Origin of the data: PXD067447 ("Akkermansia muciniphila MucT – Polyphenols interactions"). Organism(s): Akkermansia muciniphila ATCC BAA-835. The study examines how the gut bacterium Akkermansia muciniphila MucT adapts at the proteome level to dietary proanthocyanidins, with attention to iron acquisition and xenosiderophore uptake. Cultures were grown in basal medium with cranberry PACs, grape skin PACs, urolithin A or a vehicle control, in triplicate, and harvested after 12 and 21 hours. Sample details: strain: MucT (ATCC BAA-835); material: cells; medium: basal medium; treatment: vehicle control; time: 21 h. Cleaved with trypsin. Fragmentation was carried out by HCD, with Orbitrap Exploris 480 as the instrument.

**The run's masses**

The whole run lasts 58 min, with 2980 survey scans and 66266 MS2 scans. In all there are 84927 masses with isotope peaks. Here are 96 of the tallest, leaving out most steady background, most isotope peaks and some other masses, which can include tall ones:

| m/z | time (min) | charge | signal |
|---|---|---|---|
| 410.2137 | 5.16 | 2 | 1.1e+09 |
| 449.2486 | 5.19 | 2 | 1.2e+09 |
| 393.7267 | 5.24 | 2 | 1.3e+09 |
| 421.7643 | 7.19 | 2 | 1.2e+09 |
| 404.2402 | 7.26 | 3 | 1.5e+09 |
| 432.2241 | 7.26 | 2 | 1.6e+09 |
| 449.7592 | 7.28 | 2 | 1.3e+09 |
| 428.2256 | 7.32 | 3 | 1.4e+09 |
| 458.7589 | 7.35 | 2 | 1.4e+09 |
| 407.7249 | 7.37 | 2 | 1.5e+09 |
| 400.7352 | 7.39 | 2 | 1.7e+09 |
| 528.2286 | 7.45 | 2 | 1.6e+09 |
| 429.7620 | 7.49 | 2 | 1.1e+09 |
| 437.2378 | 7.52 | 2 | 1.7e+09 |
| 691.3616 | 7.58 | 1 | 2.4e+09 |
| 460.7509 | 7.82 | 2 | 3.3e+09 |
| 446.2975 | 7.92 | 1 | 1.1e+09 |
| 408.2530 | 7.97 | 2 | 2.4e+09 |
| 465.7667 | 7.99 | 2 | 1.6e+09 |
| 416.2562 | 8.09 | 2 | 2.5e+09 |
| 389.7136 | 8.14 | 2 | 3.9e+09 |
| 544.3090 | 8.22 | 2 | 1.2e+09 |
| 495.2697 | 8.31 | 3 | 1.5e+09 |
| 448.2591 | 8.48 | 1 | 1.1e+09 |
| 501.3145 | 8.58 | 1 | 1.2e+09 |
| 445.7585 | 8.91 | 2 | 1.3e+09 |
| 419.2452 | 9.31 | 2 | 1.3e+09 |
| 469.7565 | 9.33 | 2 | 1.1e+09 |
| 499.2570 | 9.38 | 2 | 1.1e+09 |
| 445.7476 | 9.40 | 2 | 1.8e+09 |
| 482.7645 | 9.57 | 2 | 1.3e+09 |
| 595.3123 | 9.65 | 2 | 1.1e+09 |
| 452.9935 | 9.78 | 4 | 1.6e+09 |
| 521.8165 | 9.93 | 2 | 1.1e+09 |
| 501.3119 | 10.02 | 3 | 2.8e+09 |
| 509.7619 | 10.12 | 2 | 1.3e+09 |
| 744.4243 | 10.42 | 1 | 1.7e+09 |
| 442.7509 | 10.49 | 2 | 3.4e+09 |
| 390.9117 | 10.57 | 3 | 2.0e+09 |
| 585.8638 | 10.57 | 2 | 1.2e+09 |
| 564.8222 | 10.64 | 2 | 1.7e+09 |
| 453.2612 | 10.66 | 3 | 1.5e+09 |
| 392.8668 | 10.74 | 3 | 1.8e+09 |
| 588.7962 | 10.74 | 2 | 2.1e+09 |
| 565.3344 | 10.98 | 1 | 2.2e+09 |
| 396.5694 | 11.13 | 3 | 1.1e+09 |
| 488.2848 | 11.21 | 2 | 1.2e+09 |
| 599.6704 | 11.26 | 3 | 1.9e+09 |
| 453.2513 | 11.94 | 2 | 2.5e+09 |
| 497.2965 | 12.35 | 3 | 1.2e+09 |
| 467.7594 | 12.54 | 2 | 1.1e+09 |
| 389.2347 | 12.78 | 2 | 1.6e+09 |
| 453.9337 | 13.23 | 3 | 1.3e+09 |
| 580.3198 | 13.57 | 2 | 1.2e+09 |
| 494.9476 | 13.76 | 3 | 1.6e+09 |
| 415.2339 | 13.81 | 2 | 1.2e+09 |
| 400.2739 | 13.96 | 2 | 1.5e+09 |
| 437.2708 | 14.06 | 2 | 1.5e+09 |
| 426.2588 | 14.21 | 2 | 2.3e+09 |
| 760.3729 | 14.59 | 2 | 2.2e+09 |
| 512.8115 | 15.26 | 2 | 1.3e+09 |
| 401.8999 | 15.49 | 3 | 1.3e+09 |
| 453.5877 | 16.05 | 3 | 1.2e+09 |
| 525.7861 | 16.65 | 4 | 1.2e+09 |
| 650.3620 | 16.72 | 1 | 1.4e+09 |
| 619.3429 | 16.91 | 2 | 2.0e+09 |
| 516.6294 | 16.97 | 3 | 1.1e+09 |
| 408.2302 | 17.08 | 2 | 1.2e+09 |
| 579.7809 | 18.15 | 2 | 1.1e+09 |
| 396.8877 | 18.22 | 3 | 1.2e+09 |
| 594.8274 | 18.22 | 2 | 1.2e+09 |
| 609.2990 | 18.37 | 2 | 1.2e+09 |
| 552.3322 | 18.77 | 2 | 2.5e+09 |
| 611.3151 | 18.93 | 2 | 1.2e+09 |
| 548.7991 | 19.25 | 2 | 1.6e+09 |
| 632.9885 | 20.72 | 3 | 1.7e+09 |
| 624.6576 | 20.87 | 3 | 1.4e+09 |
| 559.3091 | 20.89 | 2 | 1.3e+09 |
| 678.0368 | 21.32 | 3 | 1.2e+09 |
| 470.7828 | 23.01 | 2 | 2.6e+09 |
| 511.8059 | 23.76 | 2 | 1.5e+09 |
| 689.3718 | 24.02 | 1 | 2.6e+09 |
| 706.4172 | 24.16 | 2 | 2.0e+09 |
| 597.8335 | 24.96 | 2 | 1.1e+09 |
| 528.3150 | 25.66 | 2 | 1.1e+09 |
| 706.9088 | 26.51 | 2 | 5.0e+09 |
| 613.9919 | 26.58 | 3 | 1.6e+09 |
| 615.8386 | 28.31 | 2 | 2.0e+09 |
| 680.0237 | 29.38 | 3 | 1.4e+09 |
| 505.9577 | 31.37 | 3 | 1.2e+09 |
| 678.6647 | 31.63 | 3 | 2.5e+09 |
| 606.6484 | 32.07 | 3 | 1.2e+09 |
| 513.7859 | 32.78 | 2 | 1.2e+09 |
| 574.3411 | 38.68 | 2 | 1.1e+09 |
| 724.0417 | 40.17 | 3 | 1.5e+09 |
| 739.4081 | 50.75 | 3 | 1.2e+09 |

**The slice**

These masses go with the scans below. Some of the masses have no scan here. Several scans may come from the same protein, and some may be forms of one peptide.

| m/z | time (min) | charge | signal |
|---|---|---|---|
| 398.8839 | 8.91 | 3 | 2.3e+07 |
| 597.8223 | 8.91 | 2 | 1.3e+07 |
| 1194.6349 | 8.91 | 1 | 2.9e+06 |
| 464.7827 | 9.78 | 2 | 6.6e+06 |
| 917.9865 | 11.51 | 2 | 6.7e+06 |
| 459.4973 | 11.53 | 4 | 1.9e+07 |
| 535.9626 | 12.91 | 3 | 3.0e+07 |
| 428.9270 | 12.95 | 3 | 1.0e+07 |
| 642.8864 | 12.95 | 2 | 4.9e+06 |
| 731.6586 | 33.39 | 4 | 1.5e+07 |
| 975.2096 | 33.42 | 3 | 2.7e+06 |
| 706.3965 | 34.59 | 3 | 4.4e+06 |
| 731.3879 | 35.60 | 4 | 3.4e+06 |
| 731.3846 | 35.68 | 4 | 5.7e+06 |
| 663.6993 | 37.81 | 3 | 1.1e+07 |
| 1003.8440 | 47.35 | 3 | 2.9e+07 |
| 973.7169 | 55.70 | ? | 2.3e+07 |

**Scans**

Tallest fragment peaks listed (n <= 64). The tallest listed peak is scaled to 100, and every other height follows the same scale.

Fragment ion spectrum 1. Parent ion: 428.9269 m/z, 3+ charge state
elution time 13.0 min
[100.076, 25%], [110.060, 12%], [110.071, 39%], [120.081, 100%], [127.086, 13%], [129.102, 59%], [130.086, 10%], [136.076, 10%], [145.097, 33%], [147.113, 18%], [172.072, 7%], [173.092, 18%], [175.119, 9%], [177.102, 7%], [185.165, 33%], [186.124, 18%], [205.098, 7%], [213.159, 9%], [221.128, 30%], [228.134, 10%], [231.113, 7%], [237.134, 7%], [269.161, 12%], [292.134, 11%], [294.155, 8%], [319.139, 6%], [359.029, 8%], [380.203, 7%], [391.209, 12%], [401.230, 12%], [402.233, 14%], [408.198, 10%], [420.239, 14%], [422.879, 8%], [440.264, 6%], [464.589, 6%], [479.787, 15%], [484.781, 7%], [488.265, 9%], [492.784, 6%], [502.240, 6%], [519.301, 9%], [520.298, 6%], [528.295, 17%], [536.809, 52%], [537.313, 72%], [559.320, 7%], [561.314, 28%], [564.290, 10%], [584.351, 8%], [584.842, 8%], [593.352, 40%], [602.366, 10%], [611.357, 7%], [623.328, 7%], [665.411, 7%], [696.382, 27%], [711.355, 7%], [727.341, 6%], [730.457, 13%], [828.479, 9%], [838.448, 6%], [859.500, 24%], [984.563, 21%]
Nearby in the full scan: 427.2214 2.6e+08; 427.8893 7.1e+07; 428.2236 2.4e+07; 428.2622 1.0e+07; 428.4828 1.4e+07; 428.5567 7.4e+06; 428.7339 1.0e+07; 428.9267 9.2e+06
Fragment ions:
147.113 y1 +K
602.366 y5
730.457 y6 +K
859.500 y7 +E
479.787 y8^2 +V
536.809 y9^2 +N
593.352 y10^2 +L
213.159 b2 +VL
129.102 y1-H2O
130.086 y1-NH3
584.351 y5-H2O
528.295 y9-NH3^2
584.842 y10-NH3^2
561.314 b10-NH3^2
185.165 a2
Assignment: VLNVEKARLDK
Confidence: 0.99

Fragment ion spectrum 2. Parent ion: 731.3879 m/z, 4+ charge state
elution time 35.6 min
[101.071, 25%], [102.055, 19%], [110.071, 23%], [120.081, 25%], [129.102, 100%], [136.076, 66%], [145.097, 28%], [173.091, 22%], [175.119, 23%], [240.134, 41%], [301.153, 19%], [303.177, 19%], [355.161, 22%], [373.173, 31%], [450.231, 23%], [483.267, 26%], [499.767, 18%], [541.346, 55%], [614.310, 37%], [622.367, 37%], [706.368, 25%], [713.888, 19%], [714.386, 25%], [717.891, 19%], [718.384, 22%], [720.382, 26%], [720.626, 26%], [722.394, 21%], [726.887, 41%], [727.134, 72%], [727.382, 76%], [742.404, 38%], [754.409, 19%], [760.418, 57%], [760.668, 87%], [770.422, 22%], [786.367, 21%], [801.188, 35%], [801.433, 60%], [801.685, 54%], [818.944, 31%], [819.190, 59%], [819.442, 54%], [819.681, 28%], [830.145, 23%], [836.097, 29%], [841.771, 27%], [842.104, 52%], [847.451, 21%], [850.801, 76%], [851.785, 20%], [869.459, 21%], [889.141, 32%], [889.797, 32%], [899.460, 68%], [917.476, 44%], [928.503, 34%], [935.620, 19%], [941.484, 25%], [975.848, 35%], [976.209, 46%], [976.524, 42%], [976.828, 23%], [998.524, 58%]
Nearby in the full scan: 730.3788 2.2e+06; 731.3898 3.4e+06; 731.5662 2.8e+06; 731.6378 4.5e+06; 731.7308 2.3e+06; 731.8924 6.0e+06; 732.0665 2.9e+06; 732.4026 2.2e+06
Fragment ions:
175.119 y1 +R
483.267 y4 +PNP
614.310 y5 +M
742.404 y6 +K
928.503 y8 +SV
622.367 y17^3
850.801 y24^3
889.141 y25^3 +D
373.173 b3 +EKD
941.484 b18^2
770.422 b22^3
240.134 b2-H2O
355.161 b3-H2O
102.055 a1
726.887 precursor-H2O^4
727.134 precursor-NH3^4
727.382 precursor-NH3^4+i
Assignment: EKDPSLSGEDVREGLVAVISVKMPNPR
Confidence: 0.90

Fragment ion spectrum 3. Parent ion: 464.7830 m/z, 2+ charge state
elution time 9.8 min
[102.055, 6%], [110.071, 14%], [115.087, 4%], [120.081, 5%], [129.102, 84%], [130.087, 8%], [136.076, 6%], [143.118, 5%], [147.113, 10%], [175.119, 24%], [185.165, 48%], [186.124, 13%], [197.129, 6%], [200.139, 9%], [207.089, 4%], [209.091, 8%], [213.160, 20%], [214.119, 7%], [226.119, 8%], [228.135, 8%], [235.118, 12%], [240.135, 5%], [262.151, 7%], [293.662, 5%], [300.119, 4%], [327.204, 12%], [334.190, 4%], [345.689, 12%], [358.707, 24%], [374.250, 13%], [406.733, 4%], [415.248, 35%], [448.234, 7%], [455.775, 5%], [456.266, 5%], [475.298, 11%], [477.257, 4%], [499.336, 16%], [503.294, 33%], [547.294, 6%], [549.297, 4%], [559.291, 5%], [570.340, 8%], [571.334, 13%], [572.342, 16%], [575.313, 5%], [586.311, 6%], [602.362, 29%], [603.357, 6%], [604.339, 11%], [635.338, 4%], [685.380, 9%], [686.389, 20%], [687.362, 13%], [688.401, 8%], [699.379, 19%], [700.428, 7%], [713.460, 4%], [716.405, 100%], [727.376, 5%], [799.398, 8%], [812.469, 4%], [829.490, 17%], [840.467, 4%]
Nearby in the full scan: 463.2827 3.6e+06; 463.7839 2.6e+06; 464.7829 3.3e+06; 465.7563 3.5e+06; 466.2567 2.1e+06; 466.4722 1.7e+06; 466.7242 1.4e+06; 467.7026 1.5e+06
Relative to scan 1, the neutral mass is about 356.21 Da lighter. Shared peaks include that scan's b2. Moved by the same mass, divided by the ion's charge: scan 1's y6 to 374.250 (y3 here), y7 to 503.294 (y4 here), y9^2 to 358.707 (y6^2 here), y10^2 to 415.248 (y7^2 here).
Fragment ions:
175.119 y1 +R
374.250 y3 +KA
503.294 y4 +E
602.362 y5 +V
716.405 y6 +N
358.707 y6^2
829.490 y7 +L
415.248 y7^2
213.160 b2 +VL
327.204 b3 +N
699.379 y6-NH3
812.469 y7-NH3
406.733 y7-NH3^2
185.165 a2
455.775 precursor-H2O^2
456.266 precursor-NH3^2
186.124 NV-CO internal
200.139 KA internal
214.119 NV internal
228.135 LN internal
102.055 imm E
Assignment: VLNVEKAR
Confidence: 0.99

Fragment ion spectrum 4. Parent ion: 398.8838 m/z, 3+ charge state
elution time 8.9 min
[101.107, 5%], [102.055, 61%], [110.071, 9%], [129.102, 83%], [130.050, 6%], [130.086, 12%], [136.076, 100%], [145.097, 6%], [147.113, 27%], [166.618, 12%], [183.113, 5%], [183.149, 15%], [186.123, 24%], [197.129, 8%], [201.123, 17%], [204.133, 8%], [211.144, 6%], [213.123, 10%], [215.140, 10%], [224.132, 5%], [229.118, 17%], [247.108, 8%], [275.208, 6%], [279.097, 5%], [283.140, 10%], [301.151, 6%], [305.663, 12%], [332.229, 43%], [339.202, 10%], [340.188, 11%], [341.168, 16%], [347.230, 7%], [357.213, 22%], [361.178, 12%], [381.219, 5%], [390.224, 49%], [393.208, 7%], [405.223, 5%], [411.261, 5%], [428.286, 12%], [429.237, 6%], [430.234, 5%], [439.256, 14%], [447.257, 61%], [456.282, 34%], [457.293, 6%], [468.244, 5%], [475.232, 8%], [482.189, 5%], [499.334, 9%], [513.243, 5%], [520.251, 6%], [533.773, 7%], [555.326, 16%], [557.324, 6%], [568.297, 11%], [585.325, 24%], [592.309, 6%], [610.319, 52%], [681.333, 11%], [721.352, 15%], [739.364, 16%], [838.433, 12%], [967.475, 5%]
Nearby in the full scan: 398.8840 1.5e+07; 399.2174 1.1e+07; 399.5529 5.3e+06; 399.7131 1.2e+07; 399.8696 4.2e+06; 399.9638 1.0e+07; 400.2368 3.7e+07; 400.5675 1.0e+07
Fragment ions:
147.113 y1 +K
275.208 y2 +K
332.229 y3 +G
166.618 y3^2
447.257 y4 +D
224.132 y4^2
610.319 y5 +Y
305.663 y5^2
739.364 y6 +E
838.433 y7 +V
967.475 y8 +E
533.773 y9^2 +V
357.213 b3 +KVE
456.282 b4 +V
585.325 b5 +E
129.102 y1-H2O
130.086 y1-NH3
430.234 y4-NH3
592.309 y5-H2O
721.352 y6-H2O
361.178 y6-H2O^2
475.232 y8-H2O^2
211.144 b2-NH3
339.202 b3-H2O
340.188 b3-NH3
439.256 b4-NH3
568.297 b5-NH3
101.107 a1
428.286 a4
393.208 precursor-NH3^3
186.123 GK internal
201.123 VE-CO internal
229.118 VE internal
279.097 YD internal
301.151 DGK internal
102.055 imm E
136.076 imm Y
Assignment: KVEVEYDGKK
Confidence: 0.99

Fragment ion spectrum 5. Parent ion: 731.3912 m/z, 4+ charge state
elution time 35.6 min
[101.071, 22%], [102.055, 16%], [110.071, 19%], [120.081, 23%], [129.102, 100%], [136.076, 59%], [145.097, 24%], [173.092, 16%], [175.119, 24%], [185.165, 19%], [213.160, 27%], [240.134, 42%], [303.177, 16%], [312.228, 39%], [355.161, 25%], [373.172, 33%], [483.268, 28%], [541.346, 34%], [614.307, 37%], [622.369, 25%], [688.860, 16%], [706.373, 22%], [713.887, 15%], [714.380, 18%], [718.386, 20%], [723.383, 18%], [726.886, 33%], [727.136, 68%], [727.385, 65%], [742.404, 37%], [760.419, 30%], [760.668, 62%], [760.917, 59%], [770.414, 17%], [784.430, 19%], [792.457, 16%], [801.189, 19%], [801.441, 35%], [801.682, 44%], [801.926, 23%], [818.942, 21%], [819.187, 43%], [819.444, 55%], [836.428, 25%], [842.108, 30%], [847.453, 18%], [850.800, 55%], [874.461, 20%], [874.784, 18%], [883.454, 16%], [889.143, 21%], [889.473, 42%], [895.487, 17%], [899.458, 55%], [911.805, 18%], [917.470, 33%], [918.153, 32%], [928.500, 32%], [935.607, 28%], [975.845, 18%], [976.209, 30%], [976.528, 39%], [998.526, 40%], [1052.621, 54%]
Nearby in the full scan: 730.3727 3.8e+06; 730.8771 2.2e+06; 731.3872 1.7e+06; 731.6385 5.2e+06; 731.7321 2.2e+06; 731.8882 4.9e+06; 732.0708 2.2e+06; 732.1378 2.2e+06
Same precursor as scan 2 and at about the same time. Recurring here: that scan's y1, y4, y5, y6, y8, y17^3, y24^3 and y25^3.
Fragment ions:
175.119 y1 +R
483.268 y4 +PNP
614.307 y5 +M
742.404 y6 +K
928.500 y8 +SV
622.369 y17^3
850.800 y24^3
889.143 y25^3 +D
373.172 b3 +EKD
770.414 b22^3
240.134 b2-H2O
355.161 b3-H2O
102.055 a1
726.886 precursor-H2O^4
727.136 precursor-NH3^4
727.385 precursor-NH3^4+i
889.473 y25^3+i
Assignment: EKDPSLSGEDVREGLVAVISVKMPNPR
Confidence: 0.90

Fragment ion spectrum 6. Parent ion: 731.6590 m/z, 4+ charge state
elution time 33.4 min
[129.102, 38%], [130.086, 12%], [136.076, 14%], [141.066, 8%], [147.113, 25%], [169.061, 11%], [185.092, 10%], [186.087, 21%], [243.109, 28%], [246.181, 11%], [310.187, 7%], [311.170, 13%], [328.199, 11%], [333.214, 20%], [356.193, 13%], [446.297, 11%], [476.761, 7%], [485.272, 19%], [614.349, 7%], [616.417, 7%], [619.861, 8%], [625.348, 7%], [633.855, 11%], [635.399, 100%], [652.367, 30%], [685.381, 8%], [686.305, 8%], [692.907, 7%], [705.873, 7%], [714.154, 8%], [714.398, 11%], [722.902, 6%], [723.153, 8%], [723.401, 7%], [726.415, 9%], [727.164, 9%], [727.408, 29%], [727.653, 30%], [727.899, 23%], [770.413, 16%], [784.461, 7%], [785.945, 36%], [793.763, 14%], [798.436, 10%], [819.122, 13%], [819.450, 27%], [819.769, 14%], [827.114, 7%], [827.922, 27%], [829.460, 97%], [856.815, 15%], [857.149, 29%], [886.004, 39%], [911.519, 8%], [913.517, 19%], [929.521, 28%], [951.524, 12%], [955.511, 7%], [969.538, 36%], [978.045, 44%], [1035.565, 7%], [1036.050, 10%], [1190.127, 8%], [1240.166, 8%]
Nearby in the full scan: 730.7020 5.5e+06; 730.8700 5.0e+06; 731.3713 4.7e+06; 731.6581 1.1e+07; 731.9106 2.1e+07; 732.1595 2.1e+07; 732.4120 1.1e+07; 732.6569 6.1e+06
Fragment ions:
147.113 y1 +K
246.181 y2 +V
333.214 y3 +S
446.297 y4 +I
635.399 y12^2
692.907 y13^2 +D
785.945 y15^2 +GE
829.460 y16^2 +S
886.004 y17^2 +L
929.521 y18^2 +S
978.045 y19^2 +P
652.367 y19^3
1035.565 y20^2 +D
819.122 y23^3 +KEK
856.815 y24^3 +L
913.517 y26^3 +GL
951.524 y27^3 +N
186.087 b2 +AN
243.109 b3 +G
356.193 b4 +L
726.415 b7 +LKE
969.538 b9 +KD
485.272 b9^2
633.855 b12^2 +PSL
770.413 b15^2 +SGE
827.922 b16^2 +D
955.511 b18^2 +VR
1190.127 b23^2
793.763 b23^3
129.102 y1-H2O
130.086 y1-NH3
169.061 b2-NH3
476.761 b9-NH3^2
625.348 b12-NH3^2
328.199 a4
727.164 precursor-H2O^4
727.408 precursor-NH3^4
185.092 PS internal
727.653 precursor-NH3^4+i
727.899 precursor-NH3^4+2i
819.450 y23^3+i
857.149 y24^3+i
Assignment: ANGLLKEKDPSLSGEDVREGLVAVISVK
Confidence: 0.99

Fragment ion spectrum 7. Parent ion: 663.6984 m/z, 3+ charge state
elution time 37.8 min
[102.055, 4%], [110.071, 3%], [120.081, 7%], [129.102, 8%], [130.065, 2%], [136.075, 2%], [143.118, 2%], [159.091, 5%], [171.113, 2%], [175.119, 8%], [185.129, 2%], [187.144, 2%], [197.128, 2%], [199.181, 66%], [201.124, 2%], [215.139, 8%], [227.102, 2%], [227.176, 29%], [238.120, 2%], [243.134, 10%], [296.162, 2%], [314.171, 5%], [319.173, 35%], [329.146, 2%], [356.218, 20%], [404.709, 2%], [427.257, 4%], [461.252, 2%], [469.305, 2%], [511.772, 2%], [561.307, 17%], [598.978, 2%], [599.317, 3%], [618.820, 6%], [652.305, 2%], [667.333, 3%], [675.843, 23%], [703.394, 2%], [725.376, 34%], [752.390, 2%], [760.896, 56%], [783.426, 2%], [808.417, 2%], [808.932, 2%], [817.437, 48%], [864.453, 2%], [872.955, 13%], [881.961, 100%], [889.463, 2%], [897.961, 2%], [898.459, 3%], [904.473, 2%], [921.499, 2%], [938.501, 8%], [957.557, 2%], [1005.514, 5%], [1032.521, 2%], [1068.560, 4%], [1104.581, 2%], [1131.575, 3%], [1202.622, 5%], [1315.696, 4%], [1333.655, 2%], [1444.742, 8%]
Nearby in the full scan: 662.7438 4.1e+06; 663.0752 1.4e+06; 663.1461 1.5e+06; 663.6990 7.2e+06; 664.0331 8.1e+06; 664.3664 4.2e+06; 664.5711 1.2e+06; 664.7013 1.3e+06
Fragment ions:
175.119 y1 +R
319.173 y3 +GS
652.305 y6 +FAD
404.709 y7^2 +R
921.499 y8 +L
461.252 y8^2
511.772 y9^2 +T
561.307 y10^2 +V
618.820 y11^2 +D
675.843 y12^2 +N
725.376 y13^2 +V
760.896 y14^2 +A
817.437 y15^2 +L
881.961 y16^2 +E
938.501 y17^2 +I
227.176 b2 +LI
356.218 b3 +E
469.305 b4 +L
1005.514 y9-NH3
1104.581 y10-NH3
1333.655 y12-NH3
667.333 y12-NH3^2
808.932 y15-NH3^2
872.955 y16-H2O^2
199.181 a2
143.118 AV-CO internal
171.113 AV internal
185.129 LA internal
187.144 TL-CO internal
197.128 TL-H2O internal
201.124 VT internal
215.139 TL internal
243.134 IE internal
296.162 ELA-H2O internal
314.171 ELA internal
329.146 VND internal
427.257 IELA internal
102.055 imm E
120.081 imm F
Assignment: LIELAVNDVTLRFADGSR
Confidence: 0.99

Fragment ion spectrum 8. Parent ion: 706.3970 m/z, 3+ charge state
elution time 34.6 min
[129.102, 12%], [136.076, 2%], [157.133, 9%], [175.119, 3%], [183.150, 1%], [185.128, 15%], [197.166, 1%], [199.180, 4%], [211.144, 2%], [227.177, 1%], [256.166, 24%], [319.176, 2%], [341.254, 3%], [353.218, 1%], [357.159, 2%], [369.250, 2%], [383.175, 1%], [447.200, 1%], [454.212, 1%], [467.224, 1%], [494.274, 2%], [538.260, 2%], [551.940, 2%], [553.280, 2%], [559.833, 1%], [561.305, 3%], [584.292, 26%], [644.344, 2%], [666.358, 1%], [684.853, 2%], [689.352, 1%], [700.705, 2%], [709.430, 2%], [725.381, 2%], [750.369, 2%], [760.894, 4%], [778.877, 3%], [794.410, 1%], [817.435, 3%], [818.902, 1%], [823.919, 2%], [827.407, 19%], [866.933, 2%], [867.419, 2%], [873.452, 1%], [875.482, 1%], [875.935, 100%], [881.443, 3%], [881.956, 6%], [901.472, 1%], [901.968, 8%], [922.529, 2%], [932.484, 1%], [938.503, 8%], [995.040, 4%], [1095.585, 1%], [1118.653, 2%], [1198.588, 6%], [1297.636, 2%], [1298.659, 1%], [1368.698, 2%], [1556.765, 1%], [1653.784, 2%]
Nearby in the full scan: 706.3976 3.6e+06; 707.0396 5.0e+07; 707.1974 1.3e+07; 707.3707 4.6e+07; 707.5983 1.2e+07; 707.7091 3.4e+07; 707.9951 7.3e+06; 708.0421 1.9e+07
Compared with scan 7, this peptide measures about 128.10 Da heavier. The peaks in common include that scan's y1, y3, y10^2, y13^2, y14^2, y15^2, y16^2 and y17^2.
Fragment ions:
175.119 y1 +R
319.176 y3 +GS
561.305 y10^2
725.381 y13^2 +VND
760.894 y14^2 +A
817.435 y15^2 +L
881.956 y16^2 +E
938.503 y17^2 +I
995.040 y18^2 +L
873.452 y16-NH3^2
Assignment: KLIELAVNDVTLRFADGSR
Confidence: 0.90
Probable second peptide in the scan: ALALPPGMAVCTLSQKAYER/3 at m/z 707.04, with b2 185.128, b3 256.166, b4 369.250, y3 467.224, y4 538.260, y5 666.358, y6 794.410, y7 881.443, y9 1095.585, y10 1198.588, y12 1368.698, y14 1556.765

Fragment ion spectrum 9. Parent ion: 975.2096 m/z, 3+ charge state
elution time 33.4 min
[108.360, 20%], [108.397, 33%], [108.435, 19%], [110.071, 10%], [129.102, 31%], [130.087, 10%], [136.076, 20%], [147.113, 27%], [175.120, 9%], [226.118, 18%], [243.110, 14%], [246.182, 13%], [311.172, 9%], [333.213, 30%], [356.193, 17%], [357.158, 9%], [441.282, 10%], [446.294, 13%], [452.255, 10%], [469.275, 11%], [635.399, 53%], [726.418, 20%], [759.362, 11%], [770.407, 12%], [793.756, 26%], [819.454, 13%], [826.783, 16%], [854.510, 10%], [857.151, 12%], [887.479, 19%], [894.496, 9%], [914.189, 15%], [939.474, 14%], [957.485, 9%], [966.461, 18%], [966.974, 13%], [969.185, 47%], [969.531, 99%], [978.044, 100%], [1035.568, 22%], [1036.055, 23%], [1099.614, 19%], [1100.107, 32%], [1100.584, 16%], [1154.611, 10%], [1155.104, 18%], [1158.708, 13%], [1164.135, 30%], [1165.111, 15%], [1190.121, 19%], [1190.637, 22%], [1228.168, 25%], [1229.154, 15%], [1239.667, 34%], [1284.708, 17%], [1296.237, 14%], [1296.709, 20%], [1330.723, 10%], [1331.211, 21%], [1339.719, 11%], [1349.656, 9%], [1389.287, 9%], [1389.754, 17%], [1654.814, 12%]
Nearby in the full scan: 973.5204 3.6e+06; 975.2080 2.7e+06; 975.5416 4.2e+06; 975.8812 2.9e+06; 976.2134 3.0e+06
The same neutral mass as scan 6, in a different charge state and at about the same time. Recurring here: scan 6's b23^2, y1, y2, y3, y4, y12^2, y19^2 and y20^2.
Fragment ions:
147.113 y1 +K
246.182 y2 +V
333.213 y3 +S
446.294 y4 +I
635.399 y12^2
978.044 y19^2
1035.568 y20^2 +D
1099.614 y21^2 +K
1164.135 y22^2 +E
1228.168 y23^2 +K
1284.708 y24^2 +L
243.110 b3 +ANG
356.193 b4 +L
469.275 b5 +L
726.418 b7 +KE
854.510 b8 +K
969.531 b9 +D
770.407 b15^2
1654.814 b16 +D
1154.611 b22^2
1190.121 b23^2 +A
1239.667 b24^2 +V
1339.719 b26^2 +IS
129.102 y1-H2O
130.087 y1-NH3
1155.104 y22-H2O^2
452.255 b5-NH3
1330.723 b26-H2O^2
1331.211 b26-NH3^2
441.282 a5
1100.107 y21^2+i
Assignment: ANGLLKEKDPSLSGEDVREGLVAVISVK
Confidence: 0.99

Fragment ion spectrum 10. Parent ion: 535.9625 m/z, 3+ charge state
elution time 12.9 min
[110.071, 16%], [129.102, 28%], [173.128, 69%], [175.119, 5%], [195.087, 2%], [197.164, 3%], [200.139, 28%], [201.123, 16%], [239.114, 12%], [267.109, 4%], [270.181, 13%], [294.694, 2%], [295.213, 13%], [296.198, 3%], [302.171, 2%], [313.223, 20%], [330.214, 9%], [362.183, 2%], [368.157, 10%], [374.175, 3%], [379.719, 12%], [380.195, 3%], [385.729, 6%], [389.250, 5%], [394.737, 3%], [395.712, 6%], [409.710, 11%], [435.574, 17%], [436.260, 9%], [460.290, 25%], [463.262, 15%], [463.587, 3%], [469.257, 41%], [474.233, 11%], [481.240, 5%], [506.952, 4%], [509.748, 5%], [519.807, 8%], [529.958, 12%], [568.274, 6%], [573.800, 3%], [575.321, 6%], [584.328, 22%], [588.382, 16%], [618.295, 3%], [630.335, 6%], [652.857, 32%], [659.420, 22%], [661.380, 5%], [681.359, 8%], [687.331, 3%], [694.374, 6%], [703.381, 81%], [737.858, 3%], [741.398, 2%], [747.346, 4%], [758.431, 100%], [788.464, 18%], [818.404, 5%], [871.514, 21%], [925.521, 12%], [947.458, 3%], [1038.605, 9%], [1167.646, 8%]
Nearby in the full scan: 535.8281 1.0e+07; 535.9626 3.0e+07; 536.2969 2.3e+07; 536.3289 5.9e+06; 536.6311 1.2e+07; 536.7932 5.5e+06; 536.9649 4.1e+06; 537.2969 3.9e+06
Fragment ions:
175.119 y1 +R
389.250 y3 +IT
460.290 y4 +A
588.382 y5 +K
294.694 y5^2
659.420 y6 +A
330.214 y6^2
788.464 y7 +E
394.737 y7^2
925.521 y8 +H
463.262 y8^2
1038.605 y9 +L
519.807 y9^2
1167.646 y10 +E
584.328 y10^2
652.857 y11^2 +H
435.574 y11^3
703.381 y12^2 +T
469.257 y12^3
506.952 y13^3 +I
201.123 b2 +SI
302.171 b3 +T
568.274 b5 +HE
681.359 b6 +L
409.710 b7^2 +H
947.458 b8 +E
474.233 b8^2
509.748 b9^2 +A
573.800 b10^2 +K
385.729 y7-H2O^2
575.321 y10-H2O^2
694.374 y12-H2O^2
173.128 a2
529.958 precursor-H2O^3
200.139 AK internal
239.114 TH internal
267.109 HE internal
313.223 KAI internal
362.183 HEL-H2O internal
368.157 THE internal
380.195 HEL internal
481.240 ITHE internal
110.071 imm H
Assignment: SITHELHEAKAITR
Confidence: 0.99

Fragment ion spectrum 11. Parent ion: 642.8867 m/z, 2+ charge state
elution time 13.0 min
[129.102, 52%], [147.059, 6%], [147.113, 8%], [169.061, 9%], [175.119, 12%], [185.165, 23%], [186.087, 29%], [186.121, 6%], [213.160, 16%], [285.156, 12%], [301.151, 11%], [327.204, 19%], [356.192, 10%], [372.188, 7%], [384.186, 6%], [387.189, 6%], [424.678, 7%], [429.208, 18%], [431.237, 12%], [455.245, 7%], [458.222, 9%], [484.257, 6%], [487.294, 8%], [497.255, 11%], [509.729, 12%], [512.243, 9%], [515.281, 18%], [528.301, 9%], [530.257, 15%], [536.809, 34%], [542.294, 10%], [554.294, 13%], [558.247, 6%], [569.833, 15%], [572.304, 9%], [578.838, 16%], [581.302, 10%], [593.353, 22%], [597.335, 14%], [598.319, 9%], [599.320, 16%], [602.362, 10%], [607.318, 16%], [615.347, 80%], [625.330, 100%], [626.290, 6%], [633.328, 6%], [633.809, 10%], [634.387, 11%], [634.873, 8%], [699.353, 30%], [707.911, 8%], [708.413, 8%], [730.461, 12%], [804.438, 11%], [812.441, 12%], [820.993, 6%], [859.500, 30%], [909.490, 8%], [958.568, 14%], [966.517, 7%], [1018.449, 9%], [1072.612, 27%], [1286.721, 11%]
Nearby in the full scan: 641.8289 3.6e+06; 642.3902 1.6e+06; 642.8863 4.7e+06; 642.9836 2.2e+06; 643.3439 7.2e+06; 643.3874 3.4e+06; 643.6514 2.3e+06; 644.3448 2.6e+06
The same neutral mass as scan 1, at another charge and at about the same time. Shared peaks include that scan's b2, y1, y5, y6, y7, y9^2 and y10^2.
Fragment ions:
147.113 y1 +K
602.362 y5
730.461 y6 +K
859.500 y7 +E
958.568 y8 +V
1072.612 y9 +N
536.809 y9^2
593.353 y10^2 +L
213.160 b2 +VL
327.204 b3 +N
569.833 b10^2
129.102 y1-H2O
528.301 y9-NH3^2
185.165 a2
Assignment: VLNVEKARLDK
Confidence: 0.99

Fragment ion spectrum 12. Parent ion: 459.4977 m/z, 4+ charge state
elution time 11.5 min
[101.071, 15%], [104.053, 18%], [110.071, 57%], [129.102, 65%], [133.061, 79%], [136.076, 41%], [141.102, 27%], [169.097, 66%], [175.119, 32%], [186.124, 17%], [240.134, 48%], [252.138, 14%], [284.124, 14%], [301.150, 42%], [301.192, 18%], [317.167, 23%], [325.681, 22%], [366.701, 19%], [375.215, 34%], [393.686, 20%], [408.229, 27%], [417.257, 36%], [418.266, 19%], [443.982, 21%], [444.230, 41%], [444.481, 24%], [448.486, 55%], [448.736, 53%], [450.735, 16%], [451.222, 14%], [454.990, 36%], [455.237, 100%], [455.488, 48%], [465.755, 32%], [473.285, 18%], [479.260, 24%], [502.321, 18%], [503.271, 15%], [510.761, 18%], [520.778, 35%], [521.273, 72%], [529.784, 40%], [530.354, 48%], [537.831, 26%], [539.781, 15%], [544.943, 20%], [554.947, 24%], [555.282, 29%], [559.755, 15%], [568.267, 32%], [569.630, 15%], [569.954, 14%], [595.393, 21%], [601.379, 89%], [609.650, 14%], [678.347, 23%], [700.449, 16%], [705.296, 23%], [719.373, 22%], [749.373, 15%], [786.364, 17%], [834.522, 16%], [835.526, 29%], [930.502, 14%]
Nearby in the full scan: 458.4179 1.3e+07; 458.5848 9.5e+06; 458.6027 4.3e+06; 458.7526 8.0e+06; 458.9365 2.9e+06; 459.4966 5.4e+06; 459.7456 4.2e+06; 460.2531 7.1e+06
Fragment ions:
417.257 y3 +NRK
601.379 y5 +AL
301.192 y5^2
700.449 y6 +V
930.502 y8 +DD
465.755 y8^2
529.784 y9^2 +Q
569.630 y14^3
129.102 b2^2 +KK
678.347 b5 +EEY
568.267 b9^2
520.778 y9-H2O^2
521.273 y9-NH3^2
444.230 b7-H2O^2
559.755 b9-NH3^2
455.237 precursor-NH3^4
101.071 imm Q
136.076 imm Y
455.488 precursor-NH3^4+i
Assignment: KKEEYVQDDVALNRK
Confidence: 0.99

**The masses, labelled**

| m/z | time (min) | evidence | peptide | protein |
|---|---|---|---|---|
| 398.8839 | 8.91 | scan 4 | KVEVEYDGKK | gyrB |
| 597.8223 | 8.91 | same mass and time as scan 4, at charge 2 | KVEVEYDGKK | gyrB |
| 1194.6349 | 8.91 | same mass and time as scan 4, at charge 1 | KVEVEYDGKK | gyrB |
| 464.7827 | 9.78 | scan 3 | VLNVEKAR | gyrB |
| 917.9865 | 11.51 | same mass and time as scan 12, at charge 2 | KKEEYVQDDVALNRK | gyrB |
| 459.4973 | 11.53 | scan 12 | KKEEYVQDDVALNRK | gyrB |
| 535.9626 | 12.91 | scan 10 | SITHELHEAKAITR | gyrB |
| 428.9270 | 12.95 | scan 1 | VLNVEKARLDK | gyrB |
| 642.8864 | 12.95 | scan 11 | VLNVEKARLDK | gyrB |
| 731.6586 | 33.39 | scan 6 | ANGLLKEKDPSLSGEDVREGLVAVISVK | gyrB |
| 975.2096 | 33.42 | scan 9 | ANGLLKEKDPSLSGEDVREGLVAVISVK | gyrB |
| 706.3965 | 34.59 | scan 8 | KLIELAVNDVTLRFADGSR | gyrB |
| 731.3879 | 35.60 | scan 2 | EKDPSLSGEDVREGLVAVISVKMPNPR | gyrB |
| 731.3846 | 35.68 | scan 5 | EKDPSLSGEDVREGLVAVISVKMPNPR | gyrB |
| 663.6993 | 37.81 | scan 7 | LIELAVNDVTLRFADGSR | gyrB |
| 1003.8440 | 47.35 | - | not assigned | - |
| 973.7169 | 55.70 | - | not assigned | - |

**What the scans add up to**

- Scans 1, 2, 3, 4, 5, 6, 7, 8, 9, 10, 11 and 12: 9 peptides of DNA gyrase subunit B (gyrB, B2URM5). These scans cover residues 267-276, 330-362, 480-490, 575-607 and 711-724 of its 852 residues.